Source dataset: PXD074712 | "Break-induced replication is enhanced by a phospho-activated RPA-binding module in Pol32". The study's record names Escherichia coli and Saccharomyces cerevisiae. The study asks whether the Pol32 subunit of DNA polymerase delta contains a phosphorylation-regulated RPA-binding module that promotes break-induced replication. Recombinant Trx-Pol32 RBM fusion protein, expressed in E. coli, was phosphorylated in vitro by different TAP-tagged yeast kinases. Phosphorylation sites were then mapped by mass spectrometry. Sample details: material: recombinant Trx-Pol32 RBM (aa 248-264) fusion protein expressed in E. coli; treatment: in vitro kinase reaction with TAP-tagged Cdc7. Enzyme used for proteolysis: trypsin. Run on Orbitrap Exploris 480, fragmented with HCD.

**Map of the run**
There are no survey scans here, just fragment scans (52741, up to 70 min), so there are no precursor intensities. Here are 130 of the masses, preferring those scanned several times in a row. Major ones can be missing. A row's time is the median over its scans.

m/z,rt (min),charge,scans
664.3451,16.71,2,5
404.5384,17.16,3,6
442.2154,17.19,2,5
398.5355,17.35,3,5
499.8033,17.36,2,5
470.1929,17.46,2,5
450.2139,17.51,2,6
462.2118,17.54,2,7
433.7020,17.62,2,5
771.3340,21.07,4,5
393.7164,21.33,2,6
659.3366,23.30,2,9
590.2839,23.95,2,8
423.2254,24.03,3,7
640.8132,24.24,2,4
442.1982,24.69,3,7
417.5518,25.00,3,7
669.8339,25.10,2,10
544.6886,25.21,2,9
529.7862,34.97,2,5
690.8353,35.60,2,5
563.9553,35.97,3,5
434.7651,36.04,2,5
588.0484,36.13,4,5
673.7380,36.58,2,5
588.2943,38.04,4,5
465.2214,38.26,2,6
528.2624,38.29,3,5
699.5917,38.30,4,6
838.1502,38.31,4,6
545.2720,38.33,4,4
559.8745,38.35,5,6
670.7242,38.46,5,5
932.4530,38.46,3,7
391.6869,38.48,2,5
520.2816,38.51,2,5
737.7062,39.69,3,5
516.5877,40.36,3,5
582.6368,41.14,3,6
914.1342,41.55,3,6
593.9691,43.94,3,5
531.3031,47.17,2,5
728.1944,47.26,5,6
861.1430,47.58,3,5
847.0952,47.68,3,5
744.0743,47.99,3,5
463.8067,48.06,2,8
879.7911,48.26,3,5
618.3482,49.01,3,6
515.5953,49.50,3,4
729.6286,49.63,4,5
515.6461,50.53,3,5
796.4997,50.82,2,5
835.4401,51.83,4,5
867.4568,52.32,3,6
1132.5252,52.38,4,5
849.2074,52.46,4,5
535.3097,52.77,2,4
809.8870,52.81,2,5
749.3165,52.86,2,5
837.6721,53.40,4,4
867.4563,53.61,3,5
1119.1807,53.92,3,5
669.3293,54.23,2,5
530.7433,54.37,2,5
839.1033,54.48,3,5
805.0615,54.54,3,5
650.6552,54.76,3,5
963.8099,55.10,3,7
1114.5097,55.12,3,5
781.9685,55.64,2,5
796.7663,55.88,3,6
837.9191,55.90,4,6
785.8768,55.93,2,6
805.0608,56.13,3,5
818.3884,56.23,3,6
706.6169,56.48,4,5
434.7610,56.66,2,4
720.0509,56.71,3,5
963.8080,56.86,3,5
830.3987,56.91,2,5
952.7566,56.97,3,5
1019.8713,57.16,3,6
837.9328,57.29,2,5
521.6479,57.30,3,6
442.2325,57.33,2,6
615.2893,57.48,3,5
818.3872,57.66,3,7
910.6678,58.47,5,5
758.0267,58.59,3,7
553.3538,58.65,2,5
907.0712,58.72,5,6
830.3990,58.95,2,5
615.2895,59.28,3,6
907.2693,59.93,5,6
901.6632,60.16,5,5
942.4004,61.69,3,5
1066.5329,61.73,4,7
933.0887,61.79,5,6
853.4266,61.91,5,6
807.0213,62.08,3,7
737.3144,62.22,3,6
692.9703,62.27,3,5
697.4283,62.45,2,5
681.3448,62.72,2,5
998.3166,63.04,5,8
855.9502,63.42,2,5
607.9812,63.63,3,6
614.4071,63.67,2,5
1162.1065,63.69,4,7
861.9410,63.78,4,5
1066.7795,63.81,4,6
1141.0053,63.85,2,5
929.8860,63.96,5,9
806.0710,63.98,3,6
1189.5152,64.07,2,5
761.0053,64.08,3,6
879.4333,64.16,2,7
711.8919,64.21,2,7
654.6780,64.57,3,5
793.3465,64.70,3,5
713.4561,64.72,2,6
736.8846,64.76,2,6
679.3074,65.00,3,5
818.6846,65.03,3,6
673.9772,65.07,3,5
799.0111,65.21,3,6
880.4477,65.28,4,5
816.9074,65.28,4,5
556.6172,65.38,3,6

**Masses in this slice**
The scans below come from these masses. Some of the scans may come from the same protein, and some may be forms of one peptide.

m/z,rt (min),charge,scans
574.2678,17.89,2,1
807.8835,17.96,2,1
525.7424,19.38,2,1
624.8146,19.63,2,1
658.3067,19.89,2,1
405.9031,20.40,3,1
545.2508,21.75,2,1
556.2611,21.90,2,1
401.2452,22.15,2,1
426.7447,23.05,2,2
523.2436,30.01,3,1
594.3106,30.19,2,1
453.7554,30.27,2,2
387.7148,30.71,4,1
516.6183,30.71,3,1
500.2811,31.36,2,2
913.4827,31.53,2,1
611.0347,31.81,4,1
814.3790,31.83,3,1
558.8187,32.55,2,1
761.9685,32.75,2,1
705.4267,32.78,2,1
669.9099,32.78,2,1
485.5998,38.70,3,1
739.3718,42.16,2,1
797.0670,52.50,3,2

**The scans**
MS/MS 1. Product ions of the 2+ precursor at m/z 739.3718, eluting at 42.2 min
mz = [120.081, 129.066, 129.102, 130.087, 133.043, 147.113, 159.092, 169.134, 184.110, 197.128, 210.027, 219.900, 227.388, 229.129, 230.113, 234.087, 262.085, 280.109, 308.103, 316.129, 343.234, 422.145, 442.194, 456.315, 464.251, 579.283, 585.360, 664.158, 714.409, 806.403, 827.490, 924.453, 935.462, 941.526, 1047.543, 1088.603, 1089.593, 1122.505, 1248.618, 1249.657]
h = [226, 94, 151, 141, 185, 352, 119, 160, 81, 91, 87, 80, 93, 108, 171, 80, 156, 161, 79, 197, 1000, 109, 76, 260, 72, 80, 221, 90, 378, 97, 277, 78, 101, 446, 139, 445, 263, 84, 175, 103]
Ion assignments: 147.11 -> y1 +K; 343.23 -> y3 +PV; 456.32 -> y4 +L; 585.36 -> y5 +E; 714.41 -> y6 +E; 827.49 -> y7 +L; 941.53 -> y8 +N; 1088.60 -> y9 +F; 1248.62 -> y10 +C[Carbamidomethyl]; 129.07 -> b2 +GA; 230.11 -> b3 +T; 129.10 -> y1-H2O; 130.09 -> y1-NH3; 169.13 -> PV-CO internal; 197.13 -> PV internal; 262.09 -> TC[Carbamidomethyl] internal; 120.08 -> immonium F; 133.04 -> immonium C(cam)
Candidate peptides:
1. GATC[Carbamidomethyl]FNLEELPVK - 99%

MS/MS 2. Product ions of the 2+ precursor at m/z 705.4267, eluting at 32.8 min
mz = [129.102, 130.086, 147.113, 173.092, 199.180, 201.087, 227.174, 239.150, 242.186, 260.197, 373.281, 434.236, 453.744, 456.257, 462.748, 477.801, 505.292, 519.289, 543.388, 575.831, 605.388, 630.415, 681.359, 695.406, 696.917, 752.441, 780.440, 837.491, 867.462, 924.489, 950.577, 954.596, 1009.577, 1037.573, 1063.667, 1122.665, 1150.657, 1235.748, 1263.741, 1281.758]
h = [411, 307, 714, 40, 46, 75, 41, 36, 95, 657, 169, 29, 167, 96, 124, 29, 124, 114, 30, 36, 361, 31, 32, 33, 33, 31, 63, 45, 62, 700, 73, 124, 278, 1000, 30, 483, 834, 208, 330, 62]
Ion assignments: 147.11 -> y1 +K; 260.20 -> y2 +I; 630.42 -> y6; 954.60 -> y9 +IPN; 477.80 -> y9^2; 456.26 -> b4; 780.44 -> b7 +IPN; 1150.66 -> b11; 575.83 -> b11^2; 1263.74 -> b12 +I; 129.10 -> y1-H2O; 130.09 -> y1-NH3; 242.19 -> y2-H2O; 752.44 -> a7; 1122.67 -> a11; 1235.75 -> a12; 696.92 -> p-NH3^2; 199.18 -> LI-CO internal; 227.17 -> LI internal
Candidate peptides:
1. RADLIPNLVASIK - 50%
2. another sequence or form - 50%

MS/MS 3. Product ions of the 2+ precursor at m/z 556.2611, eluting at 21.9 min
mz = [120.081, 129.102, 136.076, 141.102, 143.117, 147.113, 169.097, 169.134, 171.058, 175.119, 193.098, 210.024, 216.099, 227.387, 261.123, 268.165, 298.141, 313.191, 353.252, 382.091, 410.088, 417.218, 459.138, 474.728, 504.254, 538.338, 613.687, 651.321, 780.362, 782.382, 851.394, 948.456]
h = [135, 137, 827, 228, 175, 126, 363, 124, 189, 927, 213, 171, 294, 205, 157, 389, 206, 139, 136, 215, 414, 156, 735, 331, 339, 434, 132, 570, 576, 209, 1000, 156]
Ion assignments: 175.12 -> y1 +R; 417.22 -> y4 +GGQ; 504.25 -> y5 +S; 651.32 -> y6 +F; 780.36 -> y7 +E; 851.39 -> y8 +A; 948.46 -> y9 +P; 474.73 -> y9^2; 261.12 -> b2 +YP; 141.10 -> PA-CO internal; 169.10 -> PA internal; 298.14 -> PAE internal; 120.08 -> immonium F; 136.08 -> immonium Y
Candidate peptides:
1. YPAEFSGGQR - 99%

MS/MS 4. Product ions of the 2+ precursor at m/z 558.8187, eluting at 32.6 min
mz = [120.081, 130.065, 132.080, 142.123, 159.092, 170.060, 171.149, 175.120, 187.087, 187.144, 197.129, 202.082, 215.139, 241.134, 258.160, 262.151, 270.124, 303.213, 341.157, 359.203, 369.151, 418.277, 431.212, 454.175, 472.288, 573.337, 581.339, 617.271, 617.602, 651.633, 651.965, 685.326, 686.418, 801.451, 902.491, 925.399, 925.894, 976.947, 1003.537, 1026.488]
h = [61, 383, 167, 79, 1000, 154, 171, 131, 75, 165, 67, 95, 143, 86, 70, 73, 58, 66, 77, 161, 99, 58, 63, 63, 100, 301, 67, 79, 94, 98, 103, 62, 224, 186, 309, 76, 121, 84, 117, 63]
Ion assignments: 175.12 -> y1 +R; 262.15 -> y2 +S; 359.20 -> y3 +P; 472.29 -> y4 +L; 573.34 -> y5 +T; 686.42 -> y6 +I; 801.45 -> y7 +D; 902.49 -> y8 +T; 1003.54 -> y9 +T; 215.14 -> b2 +LT; 431.21 -> b4 +TD; 197.13 -> b2-H2O; 187.14 -> a2
Candidate peptides:
1. LTTDITLPSR - 99%

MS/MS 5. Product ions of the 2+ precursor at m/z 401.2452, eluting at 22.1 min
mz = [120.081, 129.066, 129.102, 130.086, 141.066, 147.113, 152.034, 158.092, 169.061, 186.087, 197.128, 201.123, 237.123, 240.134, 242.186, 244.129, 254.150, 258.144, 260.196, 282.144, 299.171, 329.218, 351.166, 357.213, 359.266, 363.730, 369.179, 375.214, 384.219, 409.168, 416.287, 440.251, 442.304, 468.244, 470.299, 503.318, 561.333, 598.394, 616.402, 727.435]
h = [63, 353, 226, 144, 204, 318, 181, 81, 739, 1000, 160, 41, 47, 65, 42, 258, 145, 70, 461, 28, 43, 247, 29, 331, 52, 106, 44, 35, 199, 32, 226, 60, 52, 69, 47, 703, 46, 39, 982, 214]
Ion assignments: 147.11 -> y1 +K; 260.20 -> y2 +I; 359.27 -> y3 +V; 416.29 -> y4 +G; 503.32 -> y5 +S; 616.40 -> y6 +L; 186.09 -> b2 +GQ; 299.17 -> b3 +L; 129.10 -> y1-H2O; 130.09 -> y1-NH3; 242.19 -> y2-H2O; 598.39 -> y6-H2O; 727.44 -> y7-NH3; 363.73 -> y7-H2O^2; 169.06 -> b2-NH3; 282.14 -> b3-NH3; 369.18 -> b4-NH3; 158.09 -> a2; 201.12 -> LS internal; 240.13 -> LSG-H2O internal; 244.13 -> SGV internal; 258.14 -> LSG internal; 357.21 -> LSGV internal
Candidate peptides:
1. GQLSGVIK - 99%

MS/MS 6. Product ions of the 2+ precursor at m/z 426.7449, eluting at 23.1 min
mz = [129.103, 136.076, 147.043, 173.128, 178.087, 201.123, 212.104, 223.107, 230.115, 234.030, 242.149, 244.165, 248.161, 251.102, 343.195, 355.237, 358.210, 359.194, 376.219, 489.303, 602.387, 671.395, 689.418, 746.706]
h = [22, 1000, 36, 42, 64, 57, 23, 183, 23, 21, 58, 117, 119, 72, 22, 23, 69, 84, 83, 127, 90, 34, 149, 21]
Ion assignments: 248.16 -> y2 +TK; 376.22 -> y3 +Q; 489.30 -> y4 +I; 602.39 -> y5 +I; 689.42 -> y6 +S; 251.10 -> b2 +YS; 129.10 -> y1-H2O; 358.21 -> y3-H2O; 359.19 -> y3-NH3; 223.11 -> a2; 173.13 -> SI-CO internal; 201.12 -> SI internal; 212.10 -> QT-H2O internal; 230.12 -> QT internal; 242.15 -> IQ internal; 343.20 -> IQT internal; 136.08 -> immonium Y
Candidate peptides:
1. YSIIQTK - 98%

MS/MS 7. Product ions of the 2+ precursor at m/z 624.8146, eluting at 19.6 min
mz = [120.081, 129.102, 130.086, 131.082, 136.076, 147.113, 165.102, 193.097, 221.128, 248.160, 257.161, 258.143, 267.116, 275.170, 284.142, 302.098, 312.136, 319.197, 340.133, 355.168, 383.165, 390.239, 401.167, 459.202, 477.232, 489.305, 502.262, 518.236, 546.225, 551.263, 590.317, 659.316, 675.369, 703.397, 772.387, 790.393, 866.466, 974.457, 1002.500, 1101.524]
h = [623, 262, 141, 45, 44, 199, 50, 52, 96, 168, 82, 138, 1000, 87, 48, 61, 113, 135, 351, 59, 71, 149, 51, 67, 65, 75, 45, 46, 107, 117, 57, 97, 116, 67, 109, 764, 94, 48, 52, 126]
Ion assignments: 147.11 -> y1 +K; 275.17 -> y2 +Q; 477.23 -> y4 +SD; 590.32 -> y5 +L; 703.40 -> y6 +L; 866.47 -> y7 +Y; 502.26 -> y8^2 +H; 383.17 -> b4; 546.23 -> b5 +Y; 659.32 -> b6 +L; 772.39 -> b7 +L; 974.46 -> b9 +SD; 129.10 -> y1-H2O; 130.09 -> y1-NH3; 257.16 -> y2-H2O; 258.14 -> y2-NH3; 131.08 -> a2; 518.24 -> a5; 390.24 -> YLL internal; 459.20 -> ASHY internal; 136.08 -> immonium Y
Candidate peptides:
1. SASHYLLSDQK - 99%

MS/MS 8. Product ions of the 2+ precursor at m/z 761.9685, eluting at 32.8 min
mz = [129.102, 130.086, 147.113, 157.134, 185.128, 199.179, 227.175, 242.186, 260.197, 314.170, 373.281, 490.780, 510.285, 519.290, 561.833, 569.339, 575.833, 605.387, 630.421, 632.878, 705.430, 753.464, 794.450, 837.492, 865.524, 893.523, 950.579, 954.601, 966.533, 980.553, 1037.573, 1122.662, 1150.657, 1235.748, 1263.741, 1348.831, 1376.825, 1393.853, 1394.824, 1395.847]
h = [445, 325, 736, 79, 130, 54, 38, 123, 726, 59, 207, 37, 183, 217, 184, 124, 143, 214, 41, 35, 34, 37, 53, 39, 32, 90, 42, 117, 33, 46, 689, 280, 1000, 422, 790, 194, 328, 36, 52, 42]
Ion assignments: 147.11 -> y1 +K; 260.20 -> y2 +L; 373.28 -> y3 +I; 630.42 -> y6 +SGI; 954.60 -> y9 +PQV; 605.39 -> y11^2 +VR; 705.43 -> y13^2 +AE; 185.13 -> b2 +IA; 314.17 -> b3 +E; 569.34 -> b5 +VR; 794.45 -> b7 +PQ; 893.52 -> b8 +V; 980.55 -> b9 +S; 490.78 -> b9^2; 1037.57 -> b10 +G; 519.29 -> b10^2; 1150.66 -> b11 +I; 575.83 -> b11^2; 1263.74 -> b12 +I; 1376.83 -> b13 +L; 129.10 -> y1-H2O; 130.09 -> y1-NH3; 242.19 -> y2-H2O; 510.29 -> b10-H2O^2; 157.13 -> a2; 865.52 -> a8; 1122.66 -> a11; 1235.75 -> a12; 1348.83 -> a13; 199.18 -> II-CO internal; 227.18 -> II internal
Candidate peptides:
1. IAEVRPQVSGIILK - 99%

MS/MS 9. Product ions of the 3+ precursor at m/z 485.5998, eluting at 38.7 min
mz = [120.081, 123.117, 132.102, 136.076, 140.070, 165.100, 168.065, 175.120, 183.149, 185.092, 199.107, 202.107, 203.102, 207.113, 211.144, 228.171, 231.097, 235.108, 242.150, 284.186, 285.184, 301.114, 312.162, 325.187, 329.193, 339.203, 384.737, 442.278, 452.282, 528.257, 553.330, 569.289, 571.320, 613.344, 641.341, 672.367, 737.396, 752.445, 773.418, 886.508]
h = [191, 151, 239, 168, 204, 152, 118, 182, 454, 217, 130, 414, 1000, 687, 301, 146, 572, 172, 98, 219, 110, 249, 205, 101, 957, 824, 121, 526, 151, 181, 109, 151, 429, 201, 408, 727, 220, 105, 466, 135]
Ion assignments: 175.12 -> y1 +R; 329.19 -> y3 +PG; 165.10 -> y3^2; 442.28 -> y4 +L; 571.32 -> y5 +E; 672.37 -> y6 +T; 773.42 -> y7 +T; 886.51 -> y8 +I; 231.10 -> b2 +TE; 569.29 -> b5 +PLQ; 312.16 -> y3-NH3; 203.10 -> a2; 183.15 -> PL-CO internal; 211.14 -> PL internal; 242.15 -> LQ internal; 339.20 -> PLQ internal; 553.33 -> PLQIT internal
Candidate peptides:
1. TEPLQITTELPGR - 99%

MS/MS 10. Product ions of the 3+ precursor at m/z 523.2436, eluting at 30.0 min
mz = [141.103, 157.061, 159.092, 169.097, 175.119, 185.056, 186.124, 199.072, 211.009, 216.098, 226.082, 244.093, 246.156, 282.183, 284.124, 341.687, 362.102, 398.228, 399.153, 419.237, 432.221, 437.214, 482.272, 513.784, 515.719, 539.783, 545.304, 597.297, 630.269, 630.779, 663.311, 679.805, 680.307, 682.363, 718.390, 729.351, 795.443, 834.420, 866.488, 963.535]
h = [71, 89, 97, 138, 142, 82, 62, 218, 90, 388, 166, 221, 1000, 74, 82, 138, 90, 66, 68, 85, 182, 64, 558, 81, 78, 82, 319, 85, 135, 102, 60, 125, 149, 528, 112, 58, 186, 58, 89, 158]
Ion assignments: 175.12 -> y1 +R; 246.16 -> y2 +A; 432.22 -> y4 +AD; 545.30 -> y5 +I; 682.36 -> y6 +H; 341.69 -> y6^2; 795.44 -> y7 +L; 398.23 -> y7^2; 866.49 -> y8 +A; 963.54 -> y9 +P; 482.27 -> y9^2; 539.78 -> y10^2 +D; 597.30 -> y11^2 +D; 244.09 -> b2 +NE; 226.08 -> b2-H2O; 216.10 -> a2; 141.10 -> PA-CO internal; 169.10 -> PA internal; 282.18 -> PAL internal; 284.12 -> DPA internal; 362.10 -> MDD internal; 399.15 -> DDPA internal; 419.24 -> PALH internal; 437.21 -> HIAD internal
Candidate peptides:
1. NEMDDPALHIADAR - 99%

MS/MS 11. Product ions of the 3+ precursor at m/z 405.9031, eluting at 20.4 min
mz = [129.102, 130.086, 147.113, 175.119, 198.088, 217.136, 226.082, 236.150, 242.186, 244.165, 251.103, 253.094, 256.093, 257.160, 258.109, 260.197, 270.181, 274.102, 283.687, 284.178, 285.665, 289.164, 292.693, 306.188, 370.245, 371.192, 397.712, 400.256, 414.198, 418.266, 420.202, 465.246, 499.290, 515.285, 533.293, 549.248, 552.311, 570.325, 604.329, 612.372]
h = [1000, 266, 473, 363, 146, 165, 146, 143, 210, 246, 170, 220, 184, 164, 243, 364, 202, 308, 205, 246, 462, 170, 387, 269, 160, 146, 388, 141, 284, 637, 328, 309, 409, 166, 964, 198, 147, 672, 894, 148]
Ion assignments: 147.11 -> y1 +K; 260.20 -> y2 +L; 418.27 -> y4 +GT; 533.29 -> y5 +N[Deamidated]; 604.33 -> y6 +A; 242.19 -> b2 +LK; 370.25 -> b3 +Q; 499.29 -> b4 +E; 612.37 -> b5 +L; 129.10 -> y1-H2O; 130.09 -> y1-NH3; 400.26 -> y4-H2O; 515.29 -> y5-H2O; 256.09 -> N[Deamidated]GT-H2O internal; 274.10 -> N[Deamidated]GT internal; 371.19 -> QEL internal
Candidate peptides:
1. LKQELAN[Deamidated]GTLK - 99%

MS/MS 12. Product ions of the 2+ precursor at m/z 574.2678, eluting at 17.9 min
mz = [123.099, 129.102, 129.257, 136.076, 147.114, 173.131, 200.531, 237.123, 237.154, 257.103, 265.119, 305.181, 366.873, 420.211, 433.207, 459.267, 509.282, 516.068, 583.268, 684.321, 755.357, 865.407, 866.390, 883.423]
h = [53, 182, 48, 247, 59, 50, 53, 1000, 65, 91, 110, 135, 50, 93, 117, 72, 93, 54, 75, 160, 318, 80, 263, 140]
Ion assignments: 147.11 -> y1 +K; 305.18 -> y3 +SA; 420.21 -> y4 +D; 583.27 -> y5 +Y; 684.32 -> y6 +T; 755.36 -> y7 +A; 883.42 -> y8 +Q; 265.12 -> b2 +TY; 129.10 -> y1-H2O; 865.41 -> y8-H2O; 866.39 -> y8-NH3; 433.21 -> y8-H2O^2; 237.12 -> a2; 136.08 -> immonium Y
Candidate peptides:
1. TYQATYDSAK - 99%

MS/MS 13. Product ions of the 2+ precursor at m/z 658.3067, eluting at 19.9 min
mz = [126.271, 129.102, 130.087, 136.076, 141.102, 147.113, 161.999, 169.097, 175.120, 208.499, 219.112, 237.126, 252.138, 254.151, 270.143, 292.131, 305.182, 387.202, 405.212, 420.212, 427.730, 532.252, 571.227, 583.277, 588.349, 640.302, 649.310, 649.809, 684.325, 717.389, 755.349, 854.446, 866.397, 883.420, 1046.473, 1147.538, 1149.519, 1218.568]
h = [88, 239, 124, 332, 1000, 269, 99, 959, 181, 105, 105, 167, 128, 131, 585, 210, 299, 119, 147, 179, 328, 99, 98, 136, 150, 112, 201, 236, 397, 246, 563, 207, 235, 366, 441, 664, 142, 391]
Compared with scan 12, this peptide measures about 168.08 Da heavier. Recurring here: that scan's y1, y3, y4, y5, y6, y7 and y8.
Ion assignments: 147.11 -> y1 +K; 305.18 -> y3 +SA; 420.21 -> y4 +D; 583.28 -> y5 +Y; 684.33 -> y6 +T; 755.35 -> y7 +A; 883.42 -> y8 +Q; 1046.47 -> y9 +Y; 1147.54 -> y10 +T; 1218.57 -> y11 +A; 169.10 -> b2 +PA; 270.14 -> b3 +T; 129.10 -> y1-H2O; 130.09 -> y1-NH3; 866.40 -> y8-NH3; 252.14 -> b3-H2O; 141.10 -> a2; 649.31 -> p-H2O^2; 649.81 -> p-NH3^2; 292.13 -> YQ internal; 136.08 -> immonium Y
Candidate peptides:
1. PATYQATYDSAK - 90%

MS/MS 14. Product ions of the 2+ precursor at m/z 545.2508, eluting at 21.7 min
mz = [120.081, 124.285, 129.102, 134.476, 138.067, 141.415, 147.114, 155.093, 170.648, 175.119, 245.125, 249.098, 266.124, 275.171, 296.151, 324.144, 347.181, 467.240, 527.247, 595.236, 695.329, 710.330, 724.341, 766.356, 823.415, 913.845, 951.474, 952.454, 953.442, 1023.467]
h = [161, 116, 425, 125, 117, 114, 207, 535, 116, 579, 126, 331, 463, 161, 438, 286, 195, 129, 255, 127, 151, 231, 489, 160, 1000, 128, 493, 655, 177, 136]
Ion assignments: 147.11 -> y1 +K; 275.17 -> y2 +Q; 695.33 -> y6; 766.36 -> y7 +A; 952.45 -> y8 +W; 324.14 -> b2 +HW; 129.10 -> y1-H2O; 595.24 -> b5-H2O; 296.15 -> a2
Candidate peptides:
1. HWAMSMAQK - 99%

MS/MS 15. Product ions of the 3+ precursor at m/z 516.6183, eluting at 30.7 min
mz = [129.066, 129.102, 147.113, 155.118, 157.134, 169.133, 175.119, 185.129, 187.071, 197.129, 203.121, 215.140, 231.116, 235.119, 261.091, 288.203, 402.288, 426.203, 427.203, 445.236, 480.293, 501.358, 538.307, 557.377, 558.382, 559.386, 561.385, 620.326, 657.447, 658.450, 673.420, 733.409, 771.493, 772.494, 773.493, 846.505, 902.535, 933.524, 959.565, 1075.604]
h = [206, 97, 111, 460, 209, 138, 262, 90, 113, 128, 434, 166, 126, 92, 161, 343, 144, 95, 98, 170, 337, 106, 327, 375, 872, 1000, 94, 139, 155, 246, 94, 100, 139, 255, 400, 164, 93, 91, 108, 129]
Ion assignments: 147.11 -> y1 +K; 480.29 -> y4 +PHV; 1075.60 -> y9; 538.31 -> y9^2; 231.12 -> b2 +VM; 129.10 -> y1-H2O; 203.12 -> a2
Candidate peptides:
1. VMELPVYHVPHVK - 65%
2. another sequence or form - 35%

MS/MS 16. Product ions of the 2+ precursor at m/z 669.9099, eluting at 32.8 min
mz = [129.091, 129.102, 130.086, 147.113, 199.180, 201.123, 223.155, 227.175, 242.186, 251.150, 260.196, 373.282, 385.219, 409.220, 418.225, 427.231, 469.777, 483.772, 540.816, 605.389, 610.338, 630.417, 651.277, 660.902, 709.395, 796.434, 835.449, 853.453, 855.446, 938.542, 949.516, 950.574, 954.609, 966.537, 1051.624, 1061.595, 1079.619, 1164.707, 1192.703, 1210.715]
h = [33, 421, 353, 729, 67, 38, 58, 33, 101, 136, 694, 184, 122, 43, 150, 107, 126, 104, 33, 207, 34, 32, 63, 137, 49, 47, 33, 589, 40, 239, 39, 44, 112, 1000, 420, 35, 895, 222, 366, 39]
Compared with scan 8, the neutral mass is about 184.12 Da lighter. Shared peaks include that scan's y1, y2, y3, y6, y9 and y11^2. Shifted by that mass: scan 8's b5 to 385.22 (b3 here), b7 to 610.34 (b5 here), b8 to 709.40 (b6 here), b9 to 796.43 (b7 here), b10 to 853.45 (b8 here).
Ion assignments: 147.11 -> y1 +K; 260.20 -> y2 +L; 373.28 -> y3 +I; 630.42 -> y6 +SGI; 954.61 -> y9 +PQV; 605.39 -> y11^2 +VR; 385.22 -> b3 +EVR; 610.34 -> b5 +PQ; 709.40 -> b6 +V; 796.43 -> b7 +S; 853.45 -> b8 +G; 427.23 -> b8^2; 966.54 -> b9 +I; 483.77 -> b9^2; 1079.62 -> b10 +I; 1192.70 -> b11 +L; 129.10 -> y1-H2O; 130.09 -> y1-NH3; 242.19 -> y2-H2O; 835.45 -> b8-H2O; 418.23 -> b8-H2O^2; 949.52 -> b9-NH3; 201.12 -> a2; 938.54 -> a9; 1051.62 -> a10; 1164.71 -> a11; 660.90 -> p-H2O^2; 199.18 -> II-CO internal; 227.18 -> II internal
Candidate peptides:
1. EVRPQVSGIILK - 99%

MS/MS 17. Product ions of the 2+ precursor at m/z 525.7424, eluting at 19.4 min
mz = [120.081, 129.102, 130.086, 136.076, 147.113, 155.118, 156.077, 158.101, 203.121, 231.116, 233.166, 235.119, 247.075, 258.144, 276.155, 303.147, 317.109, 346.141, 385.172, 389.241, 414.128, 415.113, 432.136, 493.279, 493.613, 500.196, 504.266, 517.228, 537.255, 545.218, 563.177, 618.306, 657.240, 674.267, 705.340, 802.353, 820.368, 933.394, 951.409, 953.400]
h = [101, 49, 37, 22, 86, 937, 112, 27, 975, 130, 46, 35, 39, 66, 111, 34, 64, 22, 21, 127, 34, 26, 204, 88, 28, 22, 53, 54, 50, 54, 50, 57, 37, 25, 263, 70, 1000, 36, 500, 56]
Ion assignments: 147.11 -> y1 +K; 276.16 -> y2 +E; 389.24 -> y3 +L; 504.27 -> y4 +D; 618.31 -> y5 +N; 705.34 -> y6 +S; 820.37 -> y7 +D; 951.41 -> y8 +M; 231.12 -> b2 +VM; 346.14 -> b3 +D; 129.10 -> y1-H2O; 130.09 -> y1-NH3; 258.14 -> y2-H2O; 802.35 -> y7-H2O; 933.39 -> y8-H2O; 203.12 -> a2; 517.23 -> p-NH3^2; 247.08 -> MD internal; 317.11 -> DSN internal; 432.14 -> DSND internal
Candidate peptides:
1. VMDSNDLEK - 99%

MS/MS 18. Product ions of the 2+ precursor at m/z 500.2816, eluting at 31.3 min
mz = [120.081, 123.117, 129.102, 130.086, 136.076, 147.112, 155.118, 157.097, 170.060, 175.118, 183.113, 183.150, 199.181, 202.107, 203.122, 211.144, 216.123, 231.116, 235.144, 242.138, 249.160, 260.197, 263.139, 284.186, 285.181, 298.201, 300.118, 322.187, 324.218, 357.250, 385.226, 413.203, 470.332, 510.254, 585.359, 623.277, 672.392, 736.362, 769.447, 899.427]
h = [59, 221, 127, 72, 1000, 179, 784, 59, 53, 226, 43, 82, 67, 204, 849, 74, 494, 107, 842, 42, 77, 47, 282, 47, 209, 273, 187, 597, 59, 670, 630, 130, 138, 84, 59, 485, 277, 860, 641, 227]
Ion assignments: 147.11 -> y1 +K; 260.20 -> y2 +L; 357.25 -> y3 +P; 470.33 -> y4 +I; 585.36 -> y5 +D; 672.39 -> y6 +S; 769.45 -> y7 +P; 385.23 -> y7^2; 231.12 -> b2 +VM; 129.10 -> y1-H2O; 130.09 -> y1-NH3; 203.12 -> a2; 300.12 -> PSD internal; 413.20 -> PSDI internal; 510.25 -> PSDIP internal
Candidate peptides:
1. VMPSDIPLK - 99%

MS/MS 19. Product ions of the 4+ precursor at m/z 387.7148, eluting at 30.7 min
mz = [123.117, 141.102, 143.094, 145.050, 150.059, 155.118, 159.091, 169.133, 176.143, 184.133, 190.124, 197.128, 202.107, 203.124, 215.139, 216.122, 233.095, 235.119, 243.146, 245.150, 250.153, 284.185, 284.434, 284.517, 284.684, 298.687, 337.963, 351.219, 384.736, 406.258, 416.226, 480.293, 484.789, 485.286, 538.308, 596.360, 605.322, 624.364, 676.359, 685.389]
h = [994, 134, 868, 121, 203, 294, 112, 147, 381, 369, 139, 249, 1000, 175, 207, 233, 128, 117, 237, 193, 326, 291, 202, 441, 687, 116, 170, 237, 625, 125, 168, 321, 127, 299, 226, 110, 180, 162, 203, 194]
Ion assignments: 480.29 -> y4; 538.31 -> y9^2; 203.12 -> a2
Candidate peptides:
1. VMELPVYHVPHVK - 45%
2. another sequence or form - 55%

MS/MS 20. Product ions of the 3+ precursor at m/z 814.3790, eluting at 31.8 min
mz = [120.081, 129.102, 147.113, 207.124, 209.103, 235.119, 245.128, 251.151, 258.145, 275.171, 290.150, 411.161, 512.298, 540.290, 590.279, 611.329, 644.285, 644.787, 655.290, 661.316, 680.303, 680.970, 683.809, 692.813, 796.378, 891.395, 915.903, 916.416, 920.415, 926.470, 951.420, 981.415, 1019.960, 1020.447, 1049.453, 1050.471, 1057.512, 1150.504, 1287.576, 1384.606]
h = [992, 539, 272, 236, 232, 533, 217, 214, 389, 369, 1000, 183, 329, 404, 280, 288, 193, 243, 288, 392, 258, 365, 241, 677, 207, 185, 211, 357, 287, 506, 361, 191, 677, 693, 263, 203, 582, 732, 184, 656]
Ion assignments: 147.11 -> y1 +K; 275.17 -> y2 +Q; 590.28 -> y5 +GEE; 661.32 -> y6 +A; 920.42 -> y8 +C[Carbamidomethyl]V; 1049.45 -> y9 +E; 1150.50 -> y10 +T; 1287.58 -> y11 +H; 644.29 -> y11^2; 1384.61 -> y12 +P; 692.81 -> y12^2; 915.90 -> y16^2; 951.42 -> y17^2 +A; 1019.96 -> y18^2 +H; 290.15 -> b3 +AAF; 540.29 -> b5 +LH; 611.33 -> b6 +A; 926.47 -> b9 +SDI; 1057.51 -> b10 +M; 129.10 -> y1-H2O; 258.15 -> y2-NH3; 683.81 -> y12-H2O^2; 512.30 -> a5; 207.12 -> PH-CO internal; 209.10 -> HA internal; 235.12 -> PH internal; 251.15 -> LH internal; 411.16 -> HASD internal; 120.08 -> immonium F; 644.79 -> y11^2 13C
Candidate peptides:
1. AAFLHASDIMPHTEC[Carbamidomethyl]VAGEEQK - 99%

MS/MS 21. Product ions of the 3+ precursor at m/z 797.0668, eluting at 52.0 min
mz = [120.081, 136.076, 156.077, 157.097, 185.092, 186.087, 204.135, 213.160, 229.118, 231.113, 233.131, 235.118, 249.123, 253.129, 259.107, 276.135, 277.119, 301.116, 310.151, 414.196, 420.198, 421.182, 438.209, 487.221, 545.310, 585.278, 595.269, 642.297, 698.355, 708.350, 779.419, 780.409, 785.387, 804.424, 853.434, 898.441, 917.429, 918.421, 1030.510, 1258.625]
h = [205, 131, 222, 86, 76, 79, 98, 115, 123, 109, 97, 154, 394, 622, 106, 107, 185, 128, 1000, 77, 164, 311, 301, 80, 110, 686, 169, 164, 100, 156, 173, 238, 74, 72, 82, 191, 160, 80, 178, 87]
Ion assignments: 804.42 -> y8; 898.44 -> b8; 233.13 -> b4-NH3^2; 136.08 -> immonium Y
Candidate peptides:
1. RPDLMIDGPLQYDAAVMADVAK - 60%
2. another sequence or form - 40%

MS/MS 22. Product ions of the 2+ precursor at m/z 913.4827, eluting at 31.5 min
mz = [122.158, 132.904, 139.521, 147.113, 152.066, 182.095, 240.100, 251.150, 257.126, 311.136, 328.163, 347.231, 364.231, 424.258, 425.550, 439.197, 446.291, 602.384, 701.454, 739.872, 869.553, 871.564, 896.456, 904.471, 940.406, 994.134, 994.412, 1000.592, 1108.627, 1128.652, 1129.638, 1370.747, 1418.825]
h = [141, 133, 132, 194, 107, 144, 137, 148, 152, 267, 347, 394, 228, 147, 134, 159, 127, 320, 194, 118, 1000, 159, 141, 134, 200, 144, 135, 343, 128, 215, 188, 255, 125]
Ion assignments: 147.11 -> y1 +K; 347.23 -> y3 +TV; 446.29 -> y4 +V; 602.38 -> y6 +GV; 701.45 -> y7 +V; 869.55 -> y9 +PA; 1000.59 -> y10 +M; 1128.65 -> y11 +Q; 1370.75 -> y14 +GGQ; 328.16 -> b3 +QAQ; 182.10 -> b2-H2O; 311.14 -> b3-NH3; 439.20 -> b4-NH3; 940.41 -> b9-NH3; 904.47 -> p-H2O^2; 257.13 -> QQ internal; 424.26 -> PAVGV internal
Candidate peptides:
1. QAQQGGQQMPAVGVVTVK - 98%

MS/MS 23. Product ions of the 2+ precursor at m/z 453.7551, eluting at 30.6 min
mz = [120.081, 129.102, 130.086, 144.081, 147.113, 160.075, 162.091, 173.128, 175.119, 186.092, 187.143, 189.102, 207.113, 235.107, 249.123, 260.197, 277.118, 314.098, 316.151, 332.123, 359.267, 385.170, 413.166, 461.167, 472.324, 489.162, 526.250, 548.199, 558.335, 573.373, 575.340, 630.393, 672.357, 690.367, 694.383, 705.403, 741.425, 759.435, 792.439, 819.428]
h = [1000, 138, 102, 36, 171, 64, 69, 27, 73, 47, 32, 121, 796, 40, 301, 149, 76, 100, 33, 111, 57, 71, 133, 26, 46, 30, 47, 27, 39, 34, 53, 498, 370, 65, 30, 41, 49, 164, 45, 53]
Ion assignments: 175.12 -> y1 +R; 472.32 -> y4 +ALL; 573.37 -> y5 +T; 630.39 -> y6 +G; 759.44 -> y7 +E; 277.12 -> b2 +FE; 741.43 -> y7-H2O; 249.12 -> a2; 120.08 -> immonium F
Candidate peptides:
1. FEGTALLR - 99%

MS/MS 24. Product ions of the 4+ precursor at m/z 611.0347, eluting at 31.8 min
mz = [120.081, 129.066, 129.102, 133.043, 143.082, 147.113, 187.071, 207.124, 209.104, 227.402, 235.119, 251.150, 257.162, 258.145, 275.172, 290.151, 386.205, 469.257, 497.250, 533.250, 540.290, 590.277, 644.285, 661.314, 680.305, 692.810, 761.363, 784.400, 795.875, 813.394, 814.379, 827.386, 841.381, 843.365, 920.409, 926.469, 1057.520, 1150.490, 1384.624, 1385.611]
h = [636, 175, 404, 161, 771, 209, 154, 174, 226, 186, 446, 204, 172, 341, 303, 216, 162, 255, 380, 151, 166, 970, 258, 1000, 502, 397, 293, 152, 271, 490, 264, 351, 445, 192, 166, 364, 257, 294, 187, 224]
The same neutral mass as scan 20, in a different charge state and at about the same time. The peaks in common include scan 20's y2, y5, y6, y8, y10, y11^2, y12 and y12^2.
Ion assignments: 147.11 -> y1 +K; 275.17 -> y2 +Q; 533.25 -> y4 +EE; 590.28 -> y5 +G; 661.31 -> y6 +A; 920.41 -> y8 +C[Carbamidomethyl]V; 1150.49 -> y10 +TE; 644.29 -> y11^2 +H; 1384.62 -> y12 +P; 692.81 -> y12^2; 680.31 -> y18^3; 143.08 -> b2 +AA; 290.15 -> b3 +F; 540.29 -> b5 +LH; 813.39 -> b8 +ASD; 926.47 -> b9 +I; 1057.52 -> b10 +M; 761.36 -> b14^2; 841.38 -> b15^2 +C[Carbamidomethyl]; 129.10 -> y1-H2O; 257.16 -> y2-H2O; 258.15 -> y2-NH3; 386.21 -> y3-H2O; 814.38 -> p^3; 129.07 -> AG internal; 187.07 -> GE internal; 207.12 -> PH-CO internal; 209.10 -> HA internal; 235.12 -> PH internal; 251.15 -> LH internal; 469.26 -> AFLH internal; 120.08 -> immonium F; 133.04 -> immonium C(cam)
Candidate peptides:
1. AAFLHASDIMPHTEC[Carbamidomethyl]VAGEEQK - 99%

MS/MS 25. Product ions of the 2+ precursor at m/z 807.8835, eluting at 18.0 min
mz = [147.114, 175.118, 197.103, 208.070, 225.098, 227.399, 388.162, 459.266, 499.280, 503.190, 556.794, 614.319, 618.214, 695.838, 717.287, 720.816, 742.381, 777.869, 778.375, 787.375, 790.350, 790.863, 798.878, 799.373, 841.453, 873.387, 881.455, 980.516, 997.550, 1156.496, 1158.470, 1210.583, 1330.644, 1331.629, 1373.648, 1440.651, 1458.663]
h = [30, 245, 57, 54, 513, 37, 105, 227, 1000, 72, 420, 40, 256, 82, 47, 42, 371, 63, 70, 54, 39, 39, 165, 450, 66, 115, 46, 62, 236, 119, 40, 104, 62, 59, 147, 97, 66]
Ion assignments: 175.12 -> y1 +R; 459.27 -> y4 +VGQ; 742.38 -> y7 +PGE; 997.55 -> y9 +VR; 499.28 -> y9^2; 556.79 -> y10^2 +D; 695.84 -> y12^2 +YD; 225.10 -> b2 +SH; 388.16 -> b3 +Y; 503.19 -> b4 +D; 618.21 -> b5 +D; 717.29 -> b6 +V; 873.39 -> b7 +R; 1156.50 -> b10 +PGE; 1440.65 -> b13 +VGQ; 720.82 -> b13^2; 881.46 -> y8-NH3; 980.52 -> y9-NH3; 1210.58 -> y11-NH3; 1373.65 -> y12-NH3; 197.10 -> a2; 798.88 -> p-H2O^2; 799.37 -> p-NH3^2
Candidate peptides:
1. SHYDDVRPGEVGQR - 99%

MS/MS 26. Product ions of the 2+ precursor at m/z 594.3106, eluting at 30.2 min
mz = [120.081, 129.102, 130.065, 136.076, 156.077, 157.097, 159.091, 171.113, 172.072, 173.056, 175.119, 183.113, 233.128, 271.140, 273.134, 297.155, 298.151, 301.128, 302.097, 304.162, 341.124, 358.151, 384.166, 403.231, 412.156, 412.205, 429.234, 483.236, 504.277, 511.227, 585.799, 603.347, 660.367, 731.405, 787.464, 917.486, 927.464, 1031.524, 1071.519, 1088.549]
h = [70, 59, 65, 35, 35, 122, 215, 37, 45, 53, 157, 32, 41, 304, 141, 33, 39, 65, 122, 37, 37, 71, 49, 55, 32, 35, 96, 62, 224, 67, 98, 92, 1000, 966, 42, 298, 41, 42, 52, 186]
Ion assignments: 175.12 -> y1 +R; 304.16 -> y2 +E; 403.23 -> y3 +V; 504.28 -> y4 +T; 603.35 -> y5 +V; 660.37 -> y6 +G; 731.41 -> y7 +A; 917.49 -> y8 +W; 1031.52 -> y9 +N; 1088.55 -> y10 +G; 157.10 -> b2 +VG; 271.14 -> b3 +N; 1071.52 -> y10-NH3; 511.23 -> b5-NH3; 129.10 -> a2; 585.80 -> p-NH3^2; 172.07 -> GN internal; 273.13 -> NW-CO internal; 301.13 -> NW internal; 358.15 -> GNW internal; 429.23 -> VTVE internal; 159.09 -> immonium W
Candidate peptides:
1. VGNWAGVTVER - 99%

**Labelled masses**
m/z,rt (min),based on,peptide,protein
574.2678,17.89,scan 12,TYQATYDSAK,acrA
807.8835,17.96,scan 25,SHYDDVRPGEVGQR,bipA
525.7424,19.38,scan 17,VMDSNDLEK,bipA
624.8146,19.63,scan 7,SASHYLLSDQK,deoR
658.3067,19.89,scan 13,PATYQATYDSAK,acrA
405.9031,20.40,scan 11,LKQELAN[Deamidated]GTLK,acrA
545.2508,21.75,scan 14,HWAMSMAQK,deoR
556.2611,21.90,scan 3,YPAEFSGGQR,yejF
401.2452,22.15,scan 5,GQLSGVIK,ppiD
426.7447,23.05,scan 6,YSIIQTK,ppiD (or a close relative)
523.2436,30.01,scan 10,NEMDDPALHIADAR,feoB
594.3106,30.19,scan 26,VGNWAGVTVER,feoB
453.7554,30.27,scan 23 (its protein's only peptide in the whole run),FEGTALLR,lptF (rests on one peptide)
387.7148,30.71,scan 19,VMELPVYHVPHVK (only a guess),"feoB, if the peptide is right"
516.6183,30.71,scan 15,VMELPVYHVPHVK (uncertain),"feoB, if the peptide is right"
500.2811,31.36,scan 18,VMPSDIPLK,feoB
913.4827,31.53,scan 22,QAQQGGQQMPAVGVVTVK,acrA
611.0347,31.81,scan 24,AAFLHASDIMPHTEC[Carbamidomethyl]VAGEEQK,rng
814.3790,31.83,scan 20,AAFLHASDIMPHTEC[Carbamidomethyl]VAGEEQK,rng
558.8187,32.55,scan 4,LTTDITLPSR,rng
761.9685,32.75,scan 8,IAEVRPQVSGIILK,acrA
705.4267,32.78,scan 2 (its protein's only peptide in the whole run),RADLIPNLVASIK (only a guess),"LemA family protein (A0AAN1AFA4), if the peptide is right (rests on one peptide)"
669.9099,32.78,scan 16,EVRPQVSGIILK,acrA
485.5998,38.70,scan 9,TEPLQITTELPGR,acrA
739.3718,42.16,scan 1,GATC[Carbamidomethyl]FNLEELPVK,deoR
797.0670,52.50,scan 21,RPDLMIDGPLQYDAAVMADVAK (uncertain),"pta, if the peptide is right"

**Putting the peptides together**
- Scans 1, 7 and 14: 3 peptides of Deoxyribose operon repressor (deoR, P0ACK7). These scans cover residues 62-72 and 181-202 of its 252 residues.
- Scans 4, 20 and 24: 2 peptides of Ribonuclease G (rng, P0A9J2). These scans cover residues 65-86 and 119-128 of its 489 residues.
- Scans 5 and 6: 2 peptides of Periplasmic chaperone PpiD (ppiD, P0ADY1). These scans cover residues 271-277 and 336-343 of its 623 residues. 1 of the peptides could also come from a close relative.
- Scans 8, 9, 11, 12, 13, 16 and 22: 7 peptides of Multidrug efflux pump subunit AcrA (acrA, P0AE07). These scans cover residues 29-59, 65-78, 98-109 and 226-236 of its 397 residues.
- Scans 10, 18 and 26: 3 peptides of Fe(2+) transporter FeoB (feoB, Q8XED4). These scans cover residues 30-40, 191-199 and 235-248 of its 773 residues. Scans 15 and 19 may belong here too.
- Scans 17 and 25: 2 peptides of Large ribosomal subunit assembly factor BipA (bipA, P0A3B3). These scans cover residues 42-50 and 470-483 of its 607 residues.